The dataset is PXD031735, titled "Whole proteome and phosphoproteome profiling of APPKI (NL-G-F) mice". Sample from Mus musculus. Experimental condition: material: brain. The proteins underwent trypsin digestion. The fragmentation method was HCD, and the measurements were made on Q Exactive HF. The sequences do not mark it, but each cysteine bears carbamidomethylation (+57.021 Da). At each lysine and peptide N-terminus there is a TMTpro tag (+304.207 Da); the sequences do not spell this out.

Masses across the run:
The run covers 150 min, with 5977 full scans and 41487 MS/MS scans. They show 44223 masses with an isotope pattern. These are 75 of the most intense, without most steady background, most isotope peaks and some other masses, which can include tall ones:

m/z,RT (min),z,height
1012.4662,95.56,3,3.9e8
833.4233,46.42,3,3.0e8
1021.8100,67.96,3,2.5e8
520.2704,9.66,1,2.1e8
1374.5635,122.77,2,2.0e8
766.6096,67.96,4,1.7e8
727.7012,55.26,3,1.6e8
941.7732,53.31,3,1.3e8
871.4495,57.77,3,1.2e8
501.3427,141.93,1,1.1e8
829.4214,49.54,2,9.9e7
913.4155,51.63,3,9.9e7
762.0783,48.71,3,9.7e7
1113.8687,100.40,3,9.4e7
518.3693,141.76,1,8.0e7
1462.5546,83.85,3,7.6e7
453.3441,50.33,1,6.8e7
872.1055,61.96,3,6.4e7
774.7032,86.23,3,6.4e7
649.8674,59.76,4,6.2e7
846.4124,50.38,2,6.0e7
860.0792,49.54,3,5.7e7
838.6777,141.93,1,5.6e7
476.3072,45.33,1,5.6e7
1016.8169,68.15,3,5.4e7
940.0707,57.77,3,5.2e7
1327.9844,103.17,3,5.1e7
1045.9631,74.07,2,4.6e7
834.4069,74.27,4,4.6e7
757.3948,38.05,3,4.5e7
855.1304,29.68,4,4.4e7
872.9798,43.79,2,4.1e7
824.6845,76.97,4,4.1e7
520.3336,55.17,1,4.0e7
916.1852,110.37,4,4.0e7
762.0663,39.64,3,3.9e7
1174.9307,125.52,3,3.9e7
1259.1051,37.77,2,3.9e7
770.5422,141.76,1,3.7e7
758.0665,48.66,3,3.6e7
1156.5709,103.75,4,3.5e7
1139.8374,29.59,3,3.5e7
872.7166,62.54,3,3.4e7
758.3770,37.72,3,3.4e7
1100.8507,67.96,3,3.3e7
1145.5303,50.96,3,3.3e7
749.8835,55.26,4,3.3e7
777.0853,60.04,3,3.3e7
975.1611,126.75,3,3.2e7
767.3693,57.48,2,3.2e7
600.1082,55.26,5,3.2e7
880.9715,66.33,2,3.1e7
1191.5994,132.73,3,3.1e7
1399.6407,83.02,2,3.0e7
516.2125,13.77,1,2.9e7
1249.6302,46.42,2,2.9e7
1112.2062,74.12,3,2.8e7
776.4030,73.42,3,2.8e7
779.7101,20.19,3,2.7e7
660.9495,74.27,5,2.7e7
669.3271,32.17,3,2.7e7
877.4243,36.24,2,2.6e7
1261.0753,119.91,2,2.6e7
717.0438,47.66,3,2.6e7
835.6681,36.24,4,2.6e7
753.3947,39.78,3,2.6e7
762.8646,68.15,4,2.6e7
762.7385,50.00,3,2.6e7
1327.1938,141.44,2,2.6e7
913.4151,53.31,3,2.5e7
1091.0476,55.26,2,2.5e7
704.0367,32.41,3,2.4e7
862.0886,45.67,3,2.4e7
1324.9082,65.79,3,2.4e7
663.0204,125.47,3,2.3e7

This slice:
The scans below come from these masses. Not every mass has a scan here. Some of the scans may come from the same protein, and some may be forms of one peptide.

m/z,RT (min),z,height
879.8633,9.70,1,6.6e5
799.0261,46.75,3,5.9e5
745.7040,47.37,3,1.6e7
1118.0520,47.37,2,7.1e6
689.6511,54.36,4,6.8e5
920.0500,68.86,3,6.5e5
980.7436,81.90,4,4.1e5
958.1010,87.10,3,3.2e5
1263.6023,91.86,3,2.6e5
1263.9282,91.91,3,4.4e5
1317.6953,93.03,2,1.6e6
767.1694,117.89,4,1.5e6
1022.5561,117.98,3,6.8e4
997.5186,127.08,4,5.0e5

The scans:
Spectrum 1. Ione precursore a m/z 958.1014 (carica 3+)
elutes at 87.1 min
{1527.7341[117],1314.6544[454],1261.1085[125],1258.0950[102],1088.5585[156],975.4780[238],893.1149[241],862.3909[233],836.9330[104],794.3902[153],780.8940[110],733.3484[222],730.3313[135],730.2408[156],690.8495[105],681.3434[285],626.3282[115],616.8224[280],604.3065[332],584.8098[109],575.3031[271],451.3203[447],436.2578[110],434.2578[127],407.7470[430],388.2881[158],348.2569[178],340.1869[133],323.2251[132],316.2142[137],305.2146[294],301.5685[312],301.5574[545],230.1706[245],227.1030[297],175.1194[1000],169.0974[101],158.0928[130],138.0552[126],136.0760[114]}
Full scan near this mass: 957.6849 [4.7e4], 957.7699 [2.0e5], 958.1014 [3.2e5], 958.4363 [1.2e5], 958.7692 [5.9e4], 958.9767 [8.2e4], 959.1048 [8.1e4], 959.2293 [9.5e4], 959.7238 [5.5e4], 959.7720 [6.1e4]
Likeliest peptide: GIRNS[Phospho]GYDT[Phospho]EPEIIEETNVDR as its M+1 isotope
Assignment confidence: 90%
Next best: GIRNS[Phospho]GY[Phospho]DTEPEIIEETNVDR as its M+1 isotope, 10%
Localization is not certain.
Identified fragments under the best match:
{1527.7341[117] "?",1314.6544[454] "y11",1261.1085[125] "?",1258.0950[102] "?",1088.5585[156] "y9",975.4780[238] "y8",893.1149[241] "?",862.3909[233] "y7",836.9330[104] "?",794.3902[153] "?",780.8940[110] "?",733.3484[222] "y6",730.3313[135] "b10-H3PO4^2",730.2408[156] "?",690.8495[105] "?",681.3434[285] "?",626.3282[115] "?",616.8224[280] "?",604.3065[332] "y5",584.8098[109] "?",575.3031[271] "b8-H3PO4^2",451.3203[447] "?",436.2578[110] "b6-H3PO4^2",434.2578[127] "?",407.7470[430] "b5-H3PO4^2",388.2881[158] "?",348.2569[178] "?",340.1869[133] "internal-PEI",323.2251[132] "?",316.2142[137] "b3^2",305.2146[294] "whole tag",301.5685[312] "?",301.5574[545] "?",230.1706[245] "?",227.1030[297] "internal-EP",175.1194[1000] "y1",169.0974[101] "?",158.0928[130] "y1-NH3",138.0552[126] "?",136.0760[114] "Imm-Y"}

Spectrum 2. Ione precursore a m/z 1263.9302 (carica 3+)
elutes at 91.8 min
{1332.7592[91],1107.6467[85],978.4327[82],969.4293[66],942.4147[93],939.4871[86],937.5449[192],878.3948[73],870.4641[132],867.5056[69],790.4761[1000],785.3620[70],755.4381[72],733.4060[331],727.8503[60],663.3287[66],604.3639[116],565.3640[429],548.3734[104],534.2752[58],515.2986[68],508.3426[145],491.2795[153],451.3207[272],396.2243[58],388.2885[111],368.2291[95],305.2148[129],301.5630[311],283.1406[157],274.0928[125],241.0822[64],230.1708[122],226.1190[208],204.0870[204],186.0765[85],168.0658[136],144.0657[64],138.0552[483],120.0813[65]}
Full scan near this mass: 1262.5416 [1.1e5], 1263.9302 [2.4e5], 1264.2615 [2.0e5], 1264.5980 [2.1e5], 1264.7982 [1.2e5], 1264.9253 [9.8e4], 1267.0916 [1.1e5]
Likeliest peptide: GELEHS[Phospho]QQEEDGEEAM[Oxidation]VGTPQGLFPQGGK as its M+1 isotope
Assignment confidence: 98%
Next best: -
Identified fragments:
{1332.7592[91] "y10",1107.6467[85] "y8",978.4327[82] "?",969.4293[66] "?",942.4147[93] "b14-H3PO4^2",939.4871[86] "b6-H3PO4",937.5449[192] "y6",878.3948[73] "?",870.4641[132] "b5",867.5056[69] "?",790.4761[1000] "y5",785.3620[70] "?",755.4381[72] "?",733.4060[331] "b4",727.8503[60] "?",663.3287[66] "?",604.3639[116] "b3",565.3640[429] "y3",548.3734[104] "?",534.2752[58] "b7-H3PO4^2",515.2986[68] "?",508.3426[145] "y2",491.2795[153] "b2",451.3207[272] "y1",396.2243[58] "internal-PQGL",388.2885[111] "?",368.2291[95] "?",305.2148[129] "whole tag",301.5630[311] "?",283.1406[157] "internal-PQG",274.0928[125] "?",241.0822[64] "?",230.1708[122] "?",226.1190[208] "internal-PQ",204.0870[204] "?",186.0765[85] "?",168.0658[136] "?",144.0657[64] "?",138.0552[483] "?",120.0813[65] "Imm-F"}

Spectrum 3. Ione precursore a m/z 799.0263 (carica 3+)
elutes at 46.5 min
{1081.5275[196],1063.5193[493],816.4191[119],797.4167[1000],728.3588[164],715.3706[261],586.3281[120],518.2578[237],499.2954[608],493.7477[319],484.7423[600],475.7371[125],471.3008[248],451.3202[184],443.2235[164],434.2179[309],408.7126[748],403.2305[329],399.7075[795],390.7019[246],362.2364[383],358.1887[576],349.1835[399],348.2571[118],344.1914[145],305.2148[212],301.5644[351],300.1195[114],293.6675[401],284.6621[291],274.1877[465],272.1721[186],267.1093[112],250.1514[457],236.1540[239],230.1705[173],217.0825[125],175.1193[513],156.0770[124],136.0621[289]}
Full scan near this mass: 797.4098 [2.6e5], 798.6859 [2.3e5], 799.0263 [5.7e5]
Likeliest peptide: GHSETS[Phospho]TLSSQPS[Phospho]IDEVR as its M+1 isotope
Assignment confidence: 70%
Next best: GHSETST[Phospho]LSSQPS[Phospho]IDEVR as its M+1 isotope, 10%; GHSET[Phospho]STLSSQPS[Phospho]IDEVR as its M+1 isotope, 5%
Localization is not certain.
Identified fragments under the best match:
{1081.5275[196] "?",1063.5193[493] "?",816.4191[119] "b5",797.4167[1000] "y7-H3PO4",728.3588[164] "?",715.3706[261] "b4",586.3281[120] "b3",518.2578[237] "y4",499.2954[608] "b2",493.7477[319] "b7-H3PO4^2",484.7423[600] "?",475.7371[125] "?",471.3008[248] "a2",451.3202[184] "?",443.2235[164] "b6-H3PO4^2",434.2179[309] "?",408.7126[748] "b5^2",403.2305[329] "y3",399.7075[795] "b5-H2O^2",390.7019[246] "?",362.2364[383] "b1",358.1887[576] "b4^2",349.1835[399] "b4-H2O^2",348.2571[118] "?",344.1914[145] "?",305.2148[212] "whole tag",301.5644[351] "?",300.1195[114] "?",293.6675[401] "b3^2",284.6621[291] "b3-H2O^2",274.1877[465] "y2",272.1721[186] "?",267.1093[112] "?",250.1514[457] "b2^2",236.1540[239] "?",230.1705[173] "?",217.0825[125] "internal-SE",175.1193[513] "y1",156.0770[124] "?",136.0621[289] "?"}

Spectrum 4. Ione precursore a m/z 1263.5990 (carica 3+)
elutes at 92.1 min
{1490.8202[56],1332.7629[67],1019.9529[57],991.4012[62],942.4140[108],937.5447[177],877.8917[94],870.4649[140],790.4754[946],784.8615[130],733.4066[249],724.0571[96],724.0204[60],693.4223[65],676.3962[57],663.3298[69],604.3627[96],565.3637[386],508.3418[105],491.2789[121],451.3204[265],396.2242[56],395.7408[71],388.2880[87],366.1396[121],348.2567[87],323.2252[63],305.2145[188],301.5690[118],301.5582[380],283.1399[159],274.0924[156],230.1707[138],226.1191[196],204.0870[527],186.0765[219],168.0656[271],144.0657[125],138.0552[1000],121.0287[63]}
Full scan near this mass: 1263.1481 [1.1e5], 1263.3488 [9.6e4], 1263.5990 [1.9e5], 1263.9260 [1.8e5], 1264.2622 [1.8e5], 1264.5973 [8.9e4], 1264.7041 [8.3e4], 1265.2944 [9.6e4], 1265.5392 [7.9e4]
Likeliest peptide: GELEHS[Phospho]QQEEDGEEAM[Oxidation]VGTPQGLFPQGGK
Assignment confidence: 99%
Next best: -
Identified fragments:
{1490.8202[56] "y12",1332.7629[67] "y10",1019.9529[57] "?",991.4012[62] "b14^2",942.4140[108] "b14-H3PO4^2",937.5447[177] "y6",877.8917[94] "b13-H3PO4^2",870.4649[140] "b5",790.4754[946] "y5",784.8615[130] "b11-H3PO4^2",733.4066[249] "b4",724.0571[96] "?",724.0204[60] "?",693.4223[65] "y4",676.3962[57] "y4-NH3",663.3298[69] "?",604.3627[96] "b3",565.3637[386] "y3",508.3418[105] "y2",491.2789[121] "b2",451.3204[265] "y1",396.2242[56] "internal-PQGL",395.7408[71] "y5^2",388.2880[87] "?",366.1396[121] "?",348.2567[87] "?",323.2252[63] "?",305.2145[188] "whole tag",301.5690[118] "?",301.5582[380] "?",283.1399[159] "internal-PQG",274.0924[156] "?",230.1707[138] "?",226.1191[196] "internal-PQ",204.0870[527] "?",186.0765[219] "?",168.0656[271] "?",144.0657[125] "?",138.0552[1000] "?",121.0287[63] "?"}

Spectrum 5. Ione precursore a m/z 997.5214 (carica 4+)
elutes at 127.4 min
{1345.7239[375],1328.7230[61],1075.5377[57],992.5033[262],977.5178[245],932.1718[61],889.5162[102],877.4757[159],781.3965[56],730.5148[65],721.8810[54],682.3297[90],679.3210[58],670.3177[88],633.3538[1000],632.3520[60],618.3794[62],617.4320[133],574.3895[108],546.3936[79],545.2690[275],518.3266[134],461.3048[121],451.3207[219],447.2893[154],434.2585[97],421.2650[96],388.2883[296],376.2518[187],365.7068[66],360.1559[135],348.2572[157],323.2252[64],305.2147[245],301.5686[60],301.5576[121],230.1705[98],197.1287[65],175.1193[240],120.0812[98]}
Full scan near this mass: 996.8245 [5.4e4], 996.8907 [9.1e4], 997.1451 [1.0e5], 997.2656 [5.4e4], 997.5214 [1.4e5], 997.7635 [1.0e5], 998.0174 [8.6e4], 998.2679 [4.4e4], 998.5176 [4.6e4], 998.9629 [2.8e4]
Likeliest peptide: AAADPFDT[Phospho]SS[Phospho]GSVQLIAIKPSALPVVHPASDR as its M+1 isotope
Assignment confidence: 15%
Next best: AAADPFDTSS[Phospho]GS[Phospho]VQLIAIKPSALPVVHPASDR as its M+1 isotope, 15%; AAADPFDT[Phospho]S[Phospho]SGSVQLIAIKPSALPVVHPASDR as its M+1 isotope, 15%; AAADPFDT[Phospho]SSGS[Phospho]VQLIAIKPSALPVVHPASDR as its M+1 isotope, 15%; none of these, 40%
Localization is not certain.
Identified fragments under the best match:
{1345.7239[375] "y13",1328.7230[61] "?",1075.5377[57] "b8-H3PO4",992.5033[262] "b7",977.5178[245] "y9",932.1718[61] "?",889.5162[102] "y14^2",877.4757[159] "b6",781.3965[56] "y7",730.5148[65] "internal-IAIK",721.8810[54] "?",682.3297[90] "y6",679.3210[58] "?",670.3177[88] "?",633.3538[1000] "b4",632.3520[60] "?",618.3794[62] "?",617.4320[133] "internal-AIK",574.3895[108] "?",546.3936[79] "internal-IK",545.2690[275] "y5",518.3266[134] "b3",461.3048[121] "?",451.3207[219] "?",447.2893[154] "b2",434.2585[97] "?",421.2650[96] "?",388.2883[296] "?",376.2518[187] "b1",365.7068[66] "?",360.1559[135] "y3-NH3",348.2572[157] "a1",323.2252[64] "?",305.2147[245] "whole tag",301.5686[60] "?",301.5576[121] "?",230.1705[98] "?",197.1287[65] "internal-PV",175.1193[240] "y1",120.0812[98] "Imm-F"}

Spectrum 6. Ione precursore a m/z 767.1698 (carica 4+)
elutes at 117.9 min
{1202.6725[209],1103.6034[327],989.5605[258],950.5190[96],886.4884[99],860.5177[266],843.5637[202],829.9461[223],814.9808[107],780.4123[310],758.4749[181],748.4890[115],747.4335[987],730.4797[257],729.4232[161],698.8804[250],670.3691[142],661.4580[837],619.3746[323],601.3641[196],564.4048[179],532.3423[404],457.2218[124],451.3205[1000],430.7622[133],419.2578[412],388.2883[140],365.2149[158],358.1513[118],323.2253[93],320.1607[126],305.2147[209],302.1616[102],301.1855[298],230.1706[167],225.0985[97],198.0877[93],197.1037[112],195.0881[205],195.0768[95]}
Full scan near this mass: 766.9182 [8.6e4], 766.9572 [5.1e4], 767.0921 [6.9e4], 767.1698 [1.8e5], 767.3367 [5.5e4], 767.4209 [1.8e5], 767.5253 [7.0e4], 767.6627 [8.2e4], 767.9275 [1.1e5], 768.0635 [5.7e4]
Likeliest peptide: NLSQIENVHGYVLQSHIS[Phospho]PLK as its M+1 isotope
Assignment confidence: 95%
Next best: -
Identified fragments:
{1202.6725[209] "b8",1103.6034[327] "b7",989.5605[258] "b6",950.5190[96] "b14^2",886.4884[99] "b13^2",860.5177[266] "b5",843.5637[202] "y5-H3PO4",829.9461[223] "b12^2",814.9808[107] "?",780.4123[310] "b11^2",758.4749[181] "?",748.4890[115] "?",747.4335[987] "b4",730.4797[257] "y4-H3PO4",729.4232[161] "b4-H2O",698.8804[250] "b10^2",670.3691[142] "b9^2",661.4580[837] "y3",619.3746[323] "b3",601.3641[196] "b3-H2O",564.4048[179] "y2",532.3423[404] "b2",457.2218[124] "internal-VHGY",451.3205[1000] "y1",430.7622[133] "?",419.2578[412] "b1",388.2883[140] "?",365.2149[158] "?",358.1513[118] "internal-HGY",323.2253[93] "?",320.1607[126] "internal-GYV",305.2147[209] "whole tag",302.1616[102] "?",301.1855[298] "?",230.1706[167] "?",225.0985[97] "internal-SH",198.0877[93] "?",197.1037[112] "internal-SH-CO",195.0881[205] "internal-HG",195.0768[95] "?"}

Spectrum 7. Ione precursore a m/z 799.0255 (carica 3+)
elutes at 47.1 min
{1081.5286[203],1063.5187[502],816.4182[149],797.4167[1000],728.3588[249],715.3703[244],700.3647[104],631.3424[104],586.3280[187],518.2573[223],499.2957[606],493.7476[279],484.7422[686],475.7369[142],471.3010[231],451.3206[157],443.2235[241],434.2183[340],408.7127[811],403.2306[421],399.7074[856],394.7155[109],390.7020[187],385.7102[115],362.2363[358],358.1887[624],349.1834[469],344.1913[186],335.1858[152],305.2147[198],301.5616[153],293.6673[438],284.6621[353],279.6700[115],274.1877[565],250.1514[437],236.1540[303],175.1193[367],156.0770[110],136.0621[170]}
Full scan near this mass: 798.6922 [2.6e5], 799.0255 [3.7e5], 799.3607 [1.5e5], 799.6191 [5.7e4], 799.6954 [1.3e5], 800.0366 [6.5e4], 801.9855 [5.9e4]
Likeliest peptide: GHSETS[Phospho]TLSSQPS[Phospho]IDEVR as its M+1 isotope
Assignment confidence: 70%
Next best: GHSETST[Phospho]LSSQPS[Phospho]IDEVR as its M+1 isotope, 10%; GHSET[Phospho]STLSSQPS[Phospho]IDEVR as its M+1 isotope, 5%
Localization is not certain.
Identified fragments under the best match:
{1081.5286[203] "?",1063.5187[502] "?",816.4182[149] "b5",797.4167[1000] "y7-H3PO4",728.3588[249] "?",715.3703[244] "b4",700.3647[104] "y6-H3PO4",631.3424[104] "y5",586.3280[187] "b3",518.2573[223] "y4",499.2957[606] "b2",493.7476[279] "b7-H3PO4^2",484.7422[686] "?",475.7369[142] "?",471.3010[231] "a2",451.3206[157] "?",443.2235[241] "b6-H3PO4^2",434.2183[340] "?",408.7127[811] "b5^2",403.2306[421] "y3",399.7074[856] "b5-H2O^2",394.7155[109] "?",390.7020[187] "?",385.7102[115] "?",362.2363[358] "b1",358.1887[624] "b4^2",349.1834[469] "b4-H2O^2",344.1913[186] "?",335.1858[152] "?",305.2147[198] "whole tag",301.5616[153] "?",293.6673[438] "b3^2",284.6621[353] "b3-H2O^2",279.6700[115] "?",274.1877[565] "y2",250.1514[437] "b2^2",236.1540[303] "?",175.1193[367] "y1",156.0770[110] "?",136.0621[170] "?"}

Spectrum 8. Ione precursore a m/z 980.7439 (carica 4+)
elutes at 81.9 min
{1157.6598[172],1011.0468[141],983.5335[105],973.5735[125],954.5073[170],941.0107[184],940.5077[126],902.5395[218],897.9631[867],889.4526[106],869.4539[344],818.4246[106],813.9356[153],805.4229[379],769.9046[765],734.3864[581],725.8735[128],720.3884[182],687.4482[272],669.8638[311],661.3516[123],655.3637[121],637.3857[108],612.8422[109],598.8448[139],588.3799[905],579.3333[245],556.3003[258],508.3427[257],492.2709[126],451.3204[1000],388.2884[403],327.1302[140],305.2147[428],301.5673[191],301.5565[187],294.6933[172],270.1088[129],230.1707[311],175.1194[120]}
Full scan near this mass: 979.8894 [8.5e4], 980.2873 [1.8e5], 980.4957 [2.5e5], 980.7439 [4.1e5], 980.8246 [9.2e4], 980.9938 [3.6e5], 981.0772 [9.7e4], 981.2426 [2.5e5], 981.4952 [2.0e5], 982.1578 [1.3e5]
Likeliest peptide: RQQHEQLNEAAQGILTGPGDM[Oxidation]S[Phospho]PSASQVHK as its M+1 isotope
Assignment confidence: 85%
Next best: RQQHEQLNEAAQGILT[Phospho]GPGDM[Oxidation]SPSASQVHK as its M+1 isotope, 10%
Localization is not certain.
Identified fragments under the best match:
{1157.6598[172] "y8",1011.0468[141] "b15^2",983.5335[105] "b5",973.5735[125] "y6",954.5073[170] "b14^2",941.0107[184] "?",940.5077[126] "?",902.5395[218] "y5",897.9631[867] "b13^2",889.4526[106] "b13-NH3^2",869.4539[344] "b12^2",818.4246[106] "?",813.9356[153] "?",805.4229[379] "b11^2",769.9046[765] "b10^2",734.3864[581] "b9^2",725.8735[128] "b9-NH3^2",720.3884[182] "?",687.4482[272] "y3",669.8638[311] "b8^2",661.3516[123] "b8-NH3^2",655.3637[121] "?",637.3857[108] "?",612.8422[109] "b7^2",598.8448[139] "?",588.3799[905] "y2",579.3333[245] "y8^2",556.3003[258] "b6^2",508.3427[257] "?",492.2709[126] "b5^2",451.3204[1000] "y1",388.2884[403] "?",327.1302[140] "internal-GPGD",305.2147[428] "whole tag",301.5673[191] "?",301.5565[187] "?",294.6933[172] "y2^2",270.1088[129] "internal-PGD",230.1707[311] "?",175.1194[120] "?"}

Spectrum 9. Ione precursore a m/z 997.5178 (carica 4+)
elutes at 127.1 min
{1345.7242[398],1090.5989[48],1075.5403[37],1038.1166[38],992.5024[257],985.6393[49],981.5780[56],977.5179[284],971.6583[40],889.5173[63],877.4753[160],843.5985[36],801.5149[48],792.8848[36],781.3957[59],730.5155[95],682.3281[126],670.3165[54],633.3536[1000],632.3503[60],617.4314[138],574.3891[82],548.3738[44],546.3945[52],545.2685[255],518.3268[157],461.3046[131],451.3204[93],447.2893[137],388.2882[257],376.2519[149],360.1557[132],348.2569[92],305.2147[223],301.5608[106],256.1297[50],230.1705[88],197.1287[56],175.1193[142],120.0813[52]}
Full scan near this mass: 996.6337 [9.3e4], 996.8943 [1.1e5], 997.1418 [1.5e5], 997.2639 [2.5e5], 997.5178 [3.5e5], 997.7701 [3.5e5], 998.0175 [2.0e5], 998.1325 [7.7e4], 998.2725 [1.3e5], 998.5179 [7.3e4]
Likeliest peptide: AAADPFDTS[Phospho]S[Phospho]GSVQLIAIKPSALPVVHPASDR as its M+1 isotope
Assignment confidence: 20%
Next best: AAADPFDTSS[Phospho]GS[Phospho]VQLIAIKPSALPVVHPASDR as its M+1 isotope, 20%; AAADPFDTS[Phospho]SGS[Phospho]VQLIAIKPSALPVVHPASDR as its M+1 isotope, 20%; AAADPFDT[Phospho]S[Phospho]SGSVQLIAIKPSALPVVHPASDR as its M+1 isotope, 15%; none of these, 25%
Localization is not certain.
Identified fragments under the best match:
{1345.7242[398] "y13",1090.5989[48] "y10",1075.5403[37] "b8-H2O",1038.1166[38] "y17^2",992.5024[257] "b7",985.6393[49] "?",981.5780[56] "y16^2",977.5179[284] "y9",971.6583[40] "?",889.5173[63] "y14^2",877.4753[160] "b6",843.5985[36] "?",801.5149[48] "?",792.8848[36] "?",781.3957[59] "y7",730.5155[95] "internal-IAIK",682.3281[126] "y6",670.3165[54] "?",633.3536[1000] "b4",632.3503[60] "?",617.4314[138] "internal-AIK",574.3891[82] "?",548.3738[44] "?",546.3945[52] "internal-IK",545.2685[255] "y5",518.3268[157] "b3",461.3046[131] "?",451.3204[93] "?",447.2893[137] "b2",388.2882[257] "?",376.2519[149] "b1",360.1557[132] "y3-NH3",348.2569[92] "a1",305.2147[223] "whole tag",301.5608[106] "?",256.1297[50] "internal-PSA",230.1705[88] "?",197.1287[56] "internal-PV",175.1193[142] "y1",120.0813[52] "Imm-F"}

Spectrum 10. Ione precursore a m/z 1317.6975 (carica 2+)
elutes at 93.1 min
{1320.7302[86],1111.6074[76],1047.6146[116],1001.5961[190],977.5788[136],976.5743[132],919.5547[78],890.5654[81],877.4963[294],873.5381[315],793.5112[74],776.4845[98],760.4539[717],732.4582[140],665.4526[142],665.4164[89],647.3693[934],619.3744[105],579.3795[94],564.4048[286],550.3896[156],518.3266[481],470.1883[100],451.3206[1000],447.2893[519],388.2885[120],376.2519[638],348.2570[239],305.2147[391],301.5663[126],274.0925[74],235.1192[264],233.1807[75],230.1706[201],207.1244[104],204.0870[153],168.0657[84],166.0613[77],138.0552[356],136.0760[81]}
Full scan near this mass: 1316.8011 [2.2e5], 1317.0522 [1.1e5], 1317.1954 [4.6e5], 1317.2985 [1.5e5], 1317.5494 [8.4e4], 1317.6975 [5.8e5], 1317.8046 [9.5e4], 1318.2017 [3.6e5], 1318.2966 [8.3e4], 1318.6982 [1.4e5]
Likeliest peptide: AAAELLQSQGSQAGGS[Phospho]QTLK as its M+1 isotope
Assignment confidence: 99%
Next best: -
Identified fragments:
{1320.7302[86] "?",1111.6074[76] "?",1047.6146[116] "y8-H3PO4",1001.5961[190] "b7",977.5788[136] "y7-H3PO4 iso1",976.5743[132] "y7-H3PO4",919.5547[78] "y6-H3PO4",890.5654[81] "?",877.4963[294] "?",873.5381[315] "b6",793.5112[74] "y4",776.4845[98] "y4-NH3",760.4539[717] "b5",732.4582[140] "a5",665.4526[142] "y3",665.4164[89] "?",647.3693[934] "b4",619.3744[105] "a4",579.3795[94] "?",564.4048[286] "y2",550.3896[156] "?",518.3266[481] "b3",470.1883[100] "?",451.3206[1000] "y1",447.2893[519] "b2",388.2885[120] "?",376.2519[638] "b1",348.2570[239] "a1",305.2147[391] "whole tag",301.5663[126] "?",274.0925[74] "?",235.1192[264] "?",233.1807[75] "?",230.1706[201] "?",207.1244[104] "?",204.0870[153] "?",168.0657[84] "?",166.0613[77] "?",138.0552[356] "?",136.0760[81] "?"}

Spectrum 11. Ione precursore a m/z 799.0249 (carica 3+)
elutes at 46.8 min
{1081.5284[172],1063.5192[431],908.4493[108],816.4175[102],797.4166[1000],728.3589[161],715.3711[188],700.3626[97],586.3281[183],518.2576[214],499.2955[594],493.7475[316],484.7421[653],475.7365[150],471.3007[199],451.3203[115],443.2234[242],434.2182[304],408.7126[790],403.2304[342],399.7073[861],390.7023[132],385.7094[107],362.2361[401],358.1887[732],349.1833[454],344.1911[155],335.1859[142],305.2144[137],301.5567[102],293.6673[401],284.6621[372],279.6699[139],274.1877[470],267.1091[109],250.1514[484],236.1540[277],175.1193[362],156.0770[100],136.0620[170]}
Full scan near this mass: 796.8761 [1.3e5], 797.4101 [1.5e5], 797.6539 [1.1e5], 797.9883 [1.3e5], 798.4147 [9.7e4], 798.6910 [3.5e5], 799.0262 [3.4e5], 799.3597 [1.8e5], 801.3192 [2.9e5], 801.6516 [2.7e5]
Likeliest peptide: GHSETS[Phospho]TLSSQPS[Phospho]IDEVR as its M+1 isotope
Assignment confidence: 75%
Next best: GHSETST[Phospho]LSSQPS[Phospho]IDEVR as its M+1 isotope, 10%; GHSET[Phospho]STLSSQPS[Phospho]IDEVR as its M+1 isotope, 10%
Localization is not certain.
Identified fragments under the best match:
{1081.5284[172] "?",1063.5192[431] "?",908.4493[108] "?",816.4175[102] "b5",797.4166[1000] "y7-H3PO4",728.3589[161] "?",715.3711[188] "b4",700.3626[97] "y6-H3PO4",586.3281[183] "b3",518.2576[214] "y4",499.2955[594] "b2",493.7475[316] "b7-H3PO4^2",484.7421[653] "?",475.7365[150] "?",471.3007[199] "a2",451.3203[115] "?",443.2234[242] "b6-H3PO4^2",434.2182[304] "?",408.7126[790] "b5^2",403.2304[342] "y3",399.7073[861] "b5-H2O^2",390.7023[132] "?",385.7094[107] "?",362.2361[401] "b1",358.1887[732] "b4^2",349.1833[454] "b4-H2O^2",344.1911[155] "?",335.1859[142] "?",305.2144[137] "whole tag",301.5567[102] "?",293.6673[401] "b3^2",284.6621[372] "b3-H2O^2",279.6699[139] "?",274.1877[470] "y2",267.1091[109] "?",250.1514[484] "b2^2",236.1540[277] "?",175.1193[362] "y1",156.0770[100] "?",136.0620[170] "?"}

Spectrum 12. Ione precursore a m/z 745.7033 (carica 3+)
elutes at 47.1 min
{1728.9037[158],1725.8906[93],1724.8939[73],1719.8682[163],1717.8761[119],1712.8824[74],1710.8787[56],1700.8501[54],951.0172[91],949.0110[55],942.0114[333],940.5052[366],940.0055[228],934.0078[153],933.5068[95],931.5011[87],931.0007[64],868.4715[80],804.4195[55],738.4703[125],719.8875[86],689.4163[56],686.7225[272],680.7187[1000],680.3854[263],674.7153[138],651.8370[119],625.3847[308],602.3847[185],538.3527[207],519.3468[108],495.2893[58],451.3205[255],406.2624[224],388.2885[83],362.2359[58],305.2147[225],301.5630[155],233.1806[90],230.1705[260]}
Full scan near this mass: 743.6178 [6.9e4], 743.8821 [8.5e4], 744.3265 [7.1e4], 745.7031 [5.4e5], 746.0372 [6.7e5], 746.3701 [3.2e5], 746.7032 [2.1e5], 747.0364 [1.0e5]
Likeliest peptide: TLT[Phospho]SGSRES[Phospho]NISSK
Assignment confidence: 45%
Next best: TLTS[Phospho]GSRES[Phospho]NISSK, 30%; TLTSGS[Phospho]RES[Phospho]NISSK, 20%
Localization is not certain.
Identified fragments under the best match:
{1728.9037[158] "?",1725.8906[93] "?",1724.8939[73] "?",1719.8682[163] "?",1717.8761[119] "?",1712.8824[74] "?",1710.8787[56] "?",1700.8501[54] "?",951.0172[91] "?",949.0110[55] "?",942.0114[333] "?",940.5052[366] "?",940.0055[228] "?",934.0078[153] "?",933.5068[95] "?",931.5011[87] "?",931.0007[64] "?",868.4715[80] "?",804.4195[55] "?",738.4703[125] "y4",719.8875[86] "?",689.4163[56] "b4-H3PO4",686.7225[272] "?",680.7187[1000] "?",680.3854[263] "?",674.7153[138] "?",651.8370[119] "?",625.3847[308] "y3",602.3847[185] "b3-H3PO4",538.3527[207] "y2",519.3468[108] "b2",495.2893[58] "b7-H3PO4^2",451.3205[255] "y1",406.2624[224] "b1",388.2885[83] "?",362.2359[58] "?",305.2147[225] "whole tag",301.5630[155] "?",233.1806[90] "?",230.1705[260] "?"}

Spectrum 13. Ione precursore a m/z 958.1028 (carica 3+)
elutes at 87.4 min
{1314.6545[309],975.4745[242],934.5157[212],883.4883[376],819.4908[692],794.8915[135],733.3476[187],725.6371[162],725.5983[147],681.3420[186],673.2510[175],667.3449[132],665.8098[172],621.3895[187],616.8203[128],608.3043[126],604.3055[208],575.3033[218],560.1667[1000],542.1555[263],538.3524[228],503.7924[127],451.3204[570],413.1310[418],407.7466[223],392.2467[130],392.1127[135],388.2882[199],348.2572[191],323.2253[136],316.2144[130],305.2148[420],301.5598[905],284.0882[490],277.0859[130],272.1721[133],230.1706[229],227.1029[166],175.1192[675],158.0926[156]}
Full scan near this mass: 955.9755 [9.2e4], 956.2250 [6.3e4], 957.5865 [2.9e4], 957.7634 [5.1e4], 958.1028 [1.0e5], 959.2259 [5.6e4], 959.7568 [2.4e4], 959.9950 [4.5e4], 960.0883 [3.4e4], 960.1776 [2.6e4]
Likeliest peptide: GIRNS[Phospho]GYDT[Phospho]EPEIIEETNVDR as its M+1 isotope
Assignment confidence: 85%
Next best: none of these, 15%
Identified fragments:
{1314.6545[309] "y11",975.4745[242] "y8",934.5157[212] "?",883.4883[376] "?",819.4908[692] "?",794.8915[135] "?",733.3476[187] "y6",725.6371[162] "?",725.5983[147] "?",681.3420[186] "?",673.2510[175] "?",667.3449[132] "?",665.8098[172] "b9-H3PO4^2",621.3895[187] "?",616.8203[128] "?",608.3043[126] "?",604.3055[208] "y5",575.3033[218] "b8-H3PO4^2",560.1667[1000] "?",542.1555[263] "?",538.3524[228] "?",503.7924[127] "?",451.3204[570] "?",413.1310[418] "?",407.7466[223] "b5-H3PO4^2",392.2467[130] "?",392.1127[135] "?",388.2882[199] "?",348.2572[191] "?",323.2253[136] "?",316.2144[130] "b3^2",305.2148[420] "whole tag",301.5598[905] "?",284.0882[490] "?",277.0859[130] "?",272.1721[133] "?",230.1706[229] "?",227.1029[166] "?",175.1192[675] "y1",158.0926[156] "y1-NH3"}

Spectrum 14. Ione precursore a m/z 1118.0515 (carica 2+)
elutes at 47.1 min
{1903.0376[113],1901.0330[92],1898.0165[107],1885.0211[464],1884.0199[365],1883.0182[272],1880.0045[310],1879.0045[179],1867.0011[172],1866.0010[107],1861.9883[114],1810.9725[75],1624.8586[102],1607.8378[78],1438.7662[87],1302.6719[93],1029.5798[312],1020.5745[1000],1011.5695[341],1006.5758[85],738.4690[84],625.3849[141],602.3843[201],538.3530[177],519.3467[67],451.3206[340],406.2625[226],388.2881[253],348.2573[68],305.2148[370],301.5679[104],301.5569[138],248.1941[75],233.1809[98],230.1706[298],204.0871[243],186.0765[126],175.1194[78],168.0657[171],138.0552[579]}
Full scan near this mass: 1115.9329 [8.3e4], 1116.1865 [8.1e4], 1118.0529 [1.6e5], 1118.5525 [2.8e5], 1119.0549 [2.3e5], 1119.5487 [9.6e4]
Likeliest peptide: TLT[Phospho]SGSRES[Phospho]NISSK
Assignment confidence: 25%
Next best: TLT[Phospho]SGS[Phospho]RESNISSK, 25%; TLT[Phospho]S[Phospho]GSRESNISSK, 20%; TLTS[Phospho]GSRES[Phospho]NISSK, 10%; none of these, 20%
Localization is not certain.
Identified fragments under the best match:
{1903.0376[113] "?",1901.0330[92] "?",1898.0165[107] "?",1885.0211[464] "?",1884.0199[365] "?",1883.0182[272] "?",1880.0045[310] "?",1879.0045[179] "?",1867.0011[172] "?",1866.0010[107] "?",1861.9883[114] "?",1810.9725[75] "?",1624.8586[102] "?",1607.8378[78] "?",1438.7662[87] "?",1302.6719[93] "?",1029.5798[312] "?",1020.5745[1000] "?",1011.5695[341] "?",1006.5758[85] "?",738.4690[84] "y4",625.3849[141] "y3",602.3843[201] "b3-H3PO4",538.3530[177] "y2",519.3467[67] "b2",451.3206[340] "y1",406.2625[226] "b1",388.2881[253] "?",348.2573[68] "?",305.2148[370] "whole tag",301.5679[104] "?",301.5569[138] "?",248.1941[75] "?",233.1809[98] "?",230.1706[298] "?",204.0871[243] "?",186.0765[126] "?",175.1194[78] "?",168.0657[171] "?",138.0552[579] "?"}

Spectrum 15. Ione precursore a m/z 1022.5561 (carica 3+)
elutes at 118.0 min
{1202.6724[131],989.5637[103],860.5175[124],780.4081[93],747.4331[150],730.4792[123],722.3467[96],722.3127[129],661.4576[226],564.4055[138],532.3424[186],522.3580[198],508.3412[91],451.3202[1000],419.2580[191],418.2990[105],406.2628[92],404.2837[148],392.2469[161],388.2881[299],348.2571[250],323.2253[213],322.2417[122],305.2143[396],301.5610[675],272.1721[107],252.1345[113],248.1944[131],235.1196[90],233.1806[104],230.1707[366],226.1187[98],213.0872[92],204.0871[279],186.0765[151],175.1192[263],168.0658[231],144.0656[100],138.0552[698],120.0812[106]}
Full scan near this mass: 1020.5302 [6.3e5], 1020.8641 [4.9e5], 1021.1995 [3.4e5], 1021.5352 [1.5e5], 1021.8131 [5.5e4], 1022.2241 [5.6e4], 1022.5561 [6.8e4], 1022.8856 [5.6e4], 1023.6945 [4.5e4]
Likeliest peptide: NLSQIENVHGYVLQSHIS[Phospho]PLK as its M+1 isotope
Assignment confidence: 98%
Next best: -
Identified fragments:
{1202.6724[131] "b8",989.5637[103] "b6",860.5175[124] "b5",780.4081[93] "b11^2",747.4331[150] "b4",730.4792[123] "y4-H3PO4",722.3467[96] "?",722.3127[129] "?",661.4576[226] "y3",564.4055[138] "y2",532.3424[186] "b2",522.3580[198] "?",508.3412[91] "?",451.3202[1000] "y1",419.2580[191] "b1",418.2990[105] "?",406.2628[92] "?",404.2837[148] "?",392.2469[161] "?",388.2881[299] "?",348.2571[250] "?",323.2253[213] "?",322.2417[122] "?",305.2143[396] "whole tag",301.5610[675] "?",272.1721[107] "?",252.1345[113] "?",248.1944[131] "?",235.1196[90] "?",233.1806[104] "?",230.1707[366] "?",226.1187[98] "?",213.0872[92] "?",204.0871[279] "?",186.0765[151] "?",175.1192[263] "?",168.0658[231] "?",144.0656[100] "?",138.0552[698] "?",120.0812[106] "?"}

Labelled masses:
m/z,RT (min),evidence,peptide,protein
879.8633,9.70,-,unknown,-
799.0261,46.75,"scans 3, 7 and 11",GHSETS[Phospho]TLSSQPS[Phospho]IDEVR as its M+1 isotope (site uncertain),RIKEN cDNA D430041D05 gene (A0A2R8VKG2)
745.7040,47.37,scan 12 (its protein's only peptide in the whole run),TLT[Phospho]SGSRES[Phospho]NISSK (site uncertain),Kctd16 (rests on one peptide)
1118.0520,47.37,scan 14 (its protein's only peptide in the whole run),TLT[Phospho]SGSRES[Phospho]NISSK (only a guess),"Kctd16, if the peptide is right (rests on one peptide)"
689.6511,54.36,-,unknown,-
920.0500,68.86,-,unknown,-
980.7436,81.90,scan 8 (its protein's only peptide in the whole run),RQQHEQLNEAAQGILTGPGDM[Oxidation]S[Phospho]PSASQVHK as its M+1 isotope (site uncertain),Macf1 (rests on one peptide)
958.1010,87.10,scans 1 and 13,GIRNS[Phospho]GYDT[Phospho]EPEIIEETNVDR as its M+1 isotope (site uncertain),RIKEN cDNA D430041D05 gene (A0A2R8VKG2)
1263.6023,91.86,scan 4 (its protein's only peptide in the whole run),GELEHS[Phospho]QQEEDGEEAM[Oxidation]VGTPQGLFPQGGK,Chga (rests on one peptide)
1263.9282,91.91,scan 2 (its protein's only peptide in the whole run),GELEHS[Phospho]QQEEDGEEAM[Oxidation]VGTPQGLFPQGGK as its M+1 isotope,Chga (rests on one peptide)
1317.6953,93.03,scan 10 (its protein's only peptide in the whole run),AAAELLQSQGSQAGGS[Phospho]QTLK as its M+1 isotope,Septin6 (rests on one peptide)
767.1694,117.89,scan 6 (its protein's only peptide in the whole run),NLSQIENVHGYVLQSHIS[Phospho]PLK as its M+1 isotope,Dlg2 (rests on one peptide)
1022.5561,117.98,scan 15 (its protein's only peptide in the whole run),NLSQIENVHGYVLQSHIS[Phospho]PLK as its M+1 isotope,Dlg2 (rests on one peptide)
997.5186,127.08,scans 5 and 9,AAADPFDTS[Phospho]S[Phospho]GSVQLIAIKPSALPVVHPASDR as its M+1 isotope (only a guess),"RIKEN cDNA D430041D05 gene (A0A2R8VKG2), if the peptide is right"

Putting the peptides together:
- Scans 1, 3, 7, 11 and 13: 2 peptides of RIKEN cDNA D430041D05 gene (D430041D05Rik, A0A2R8VKG2). These scans cover residues 1749-1769 and 1784-1801 of its 2099 residues. Scans 5 and 9 may belong here too.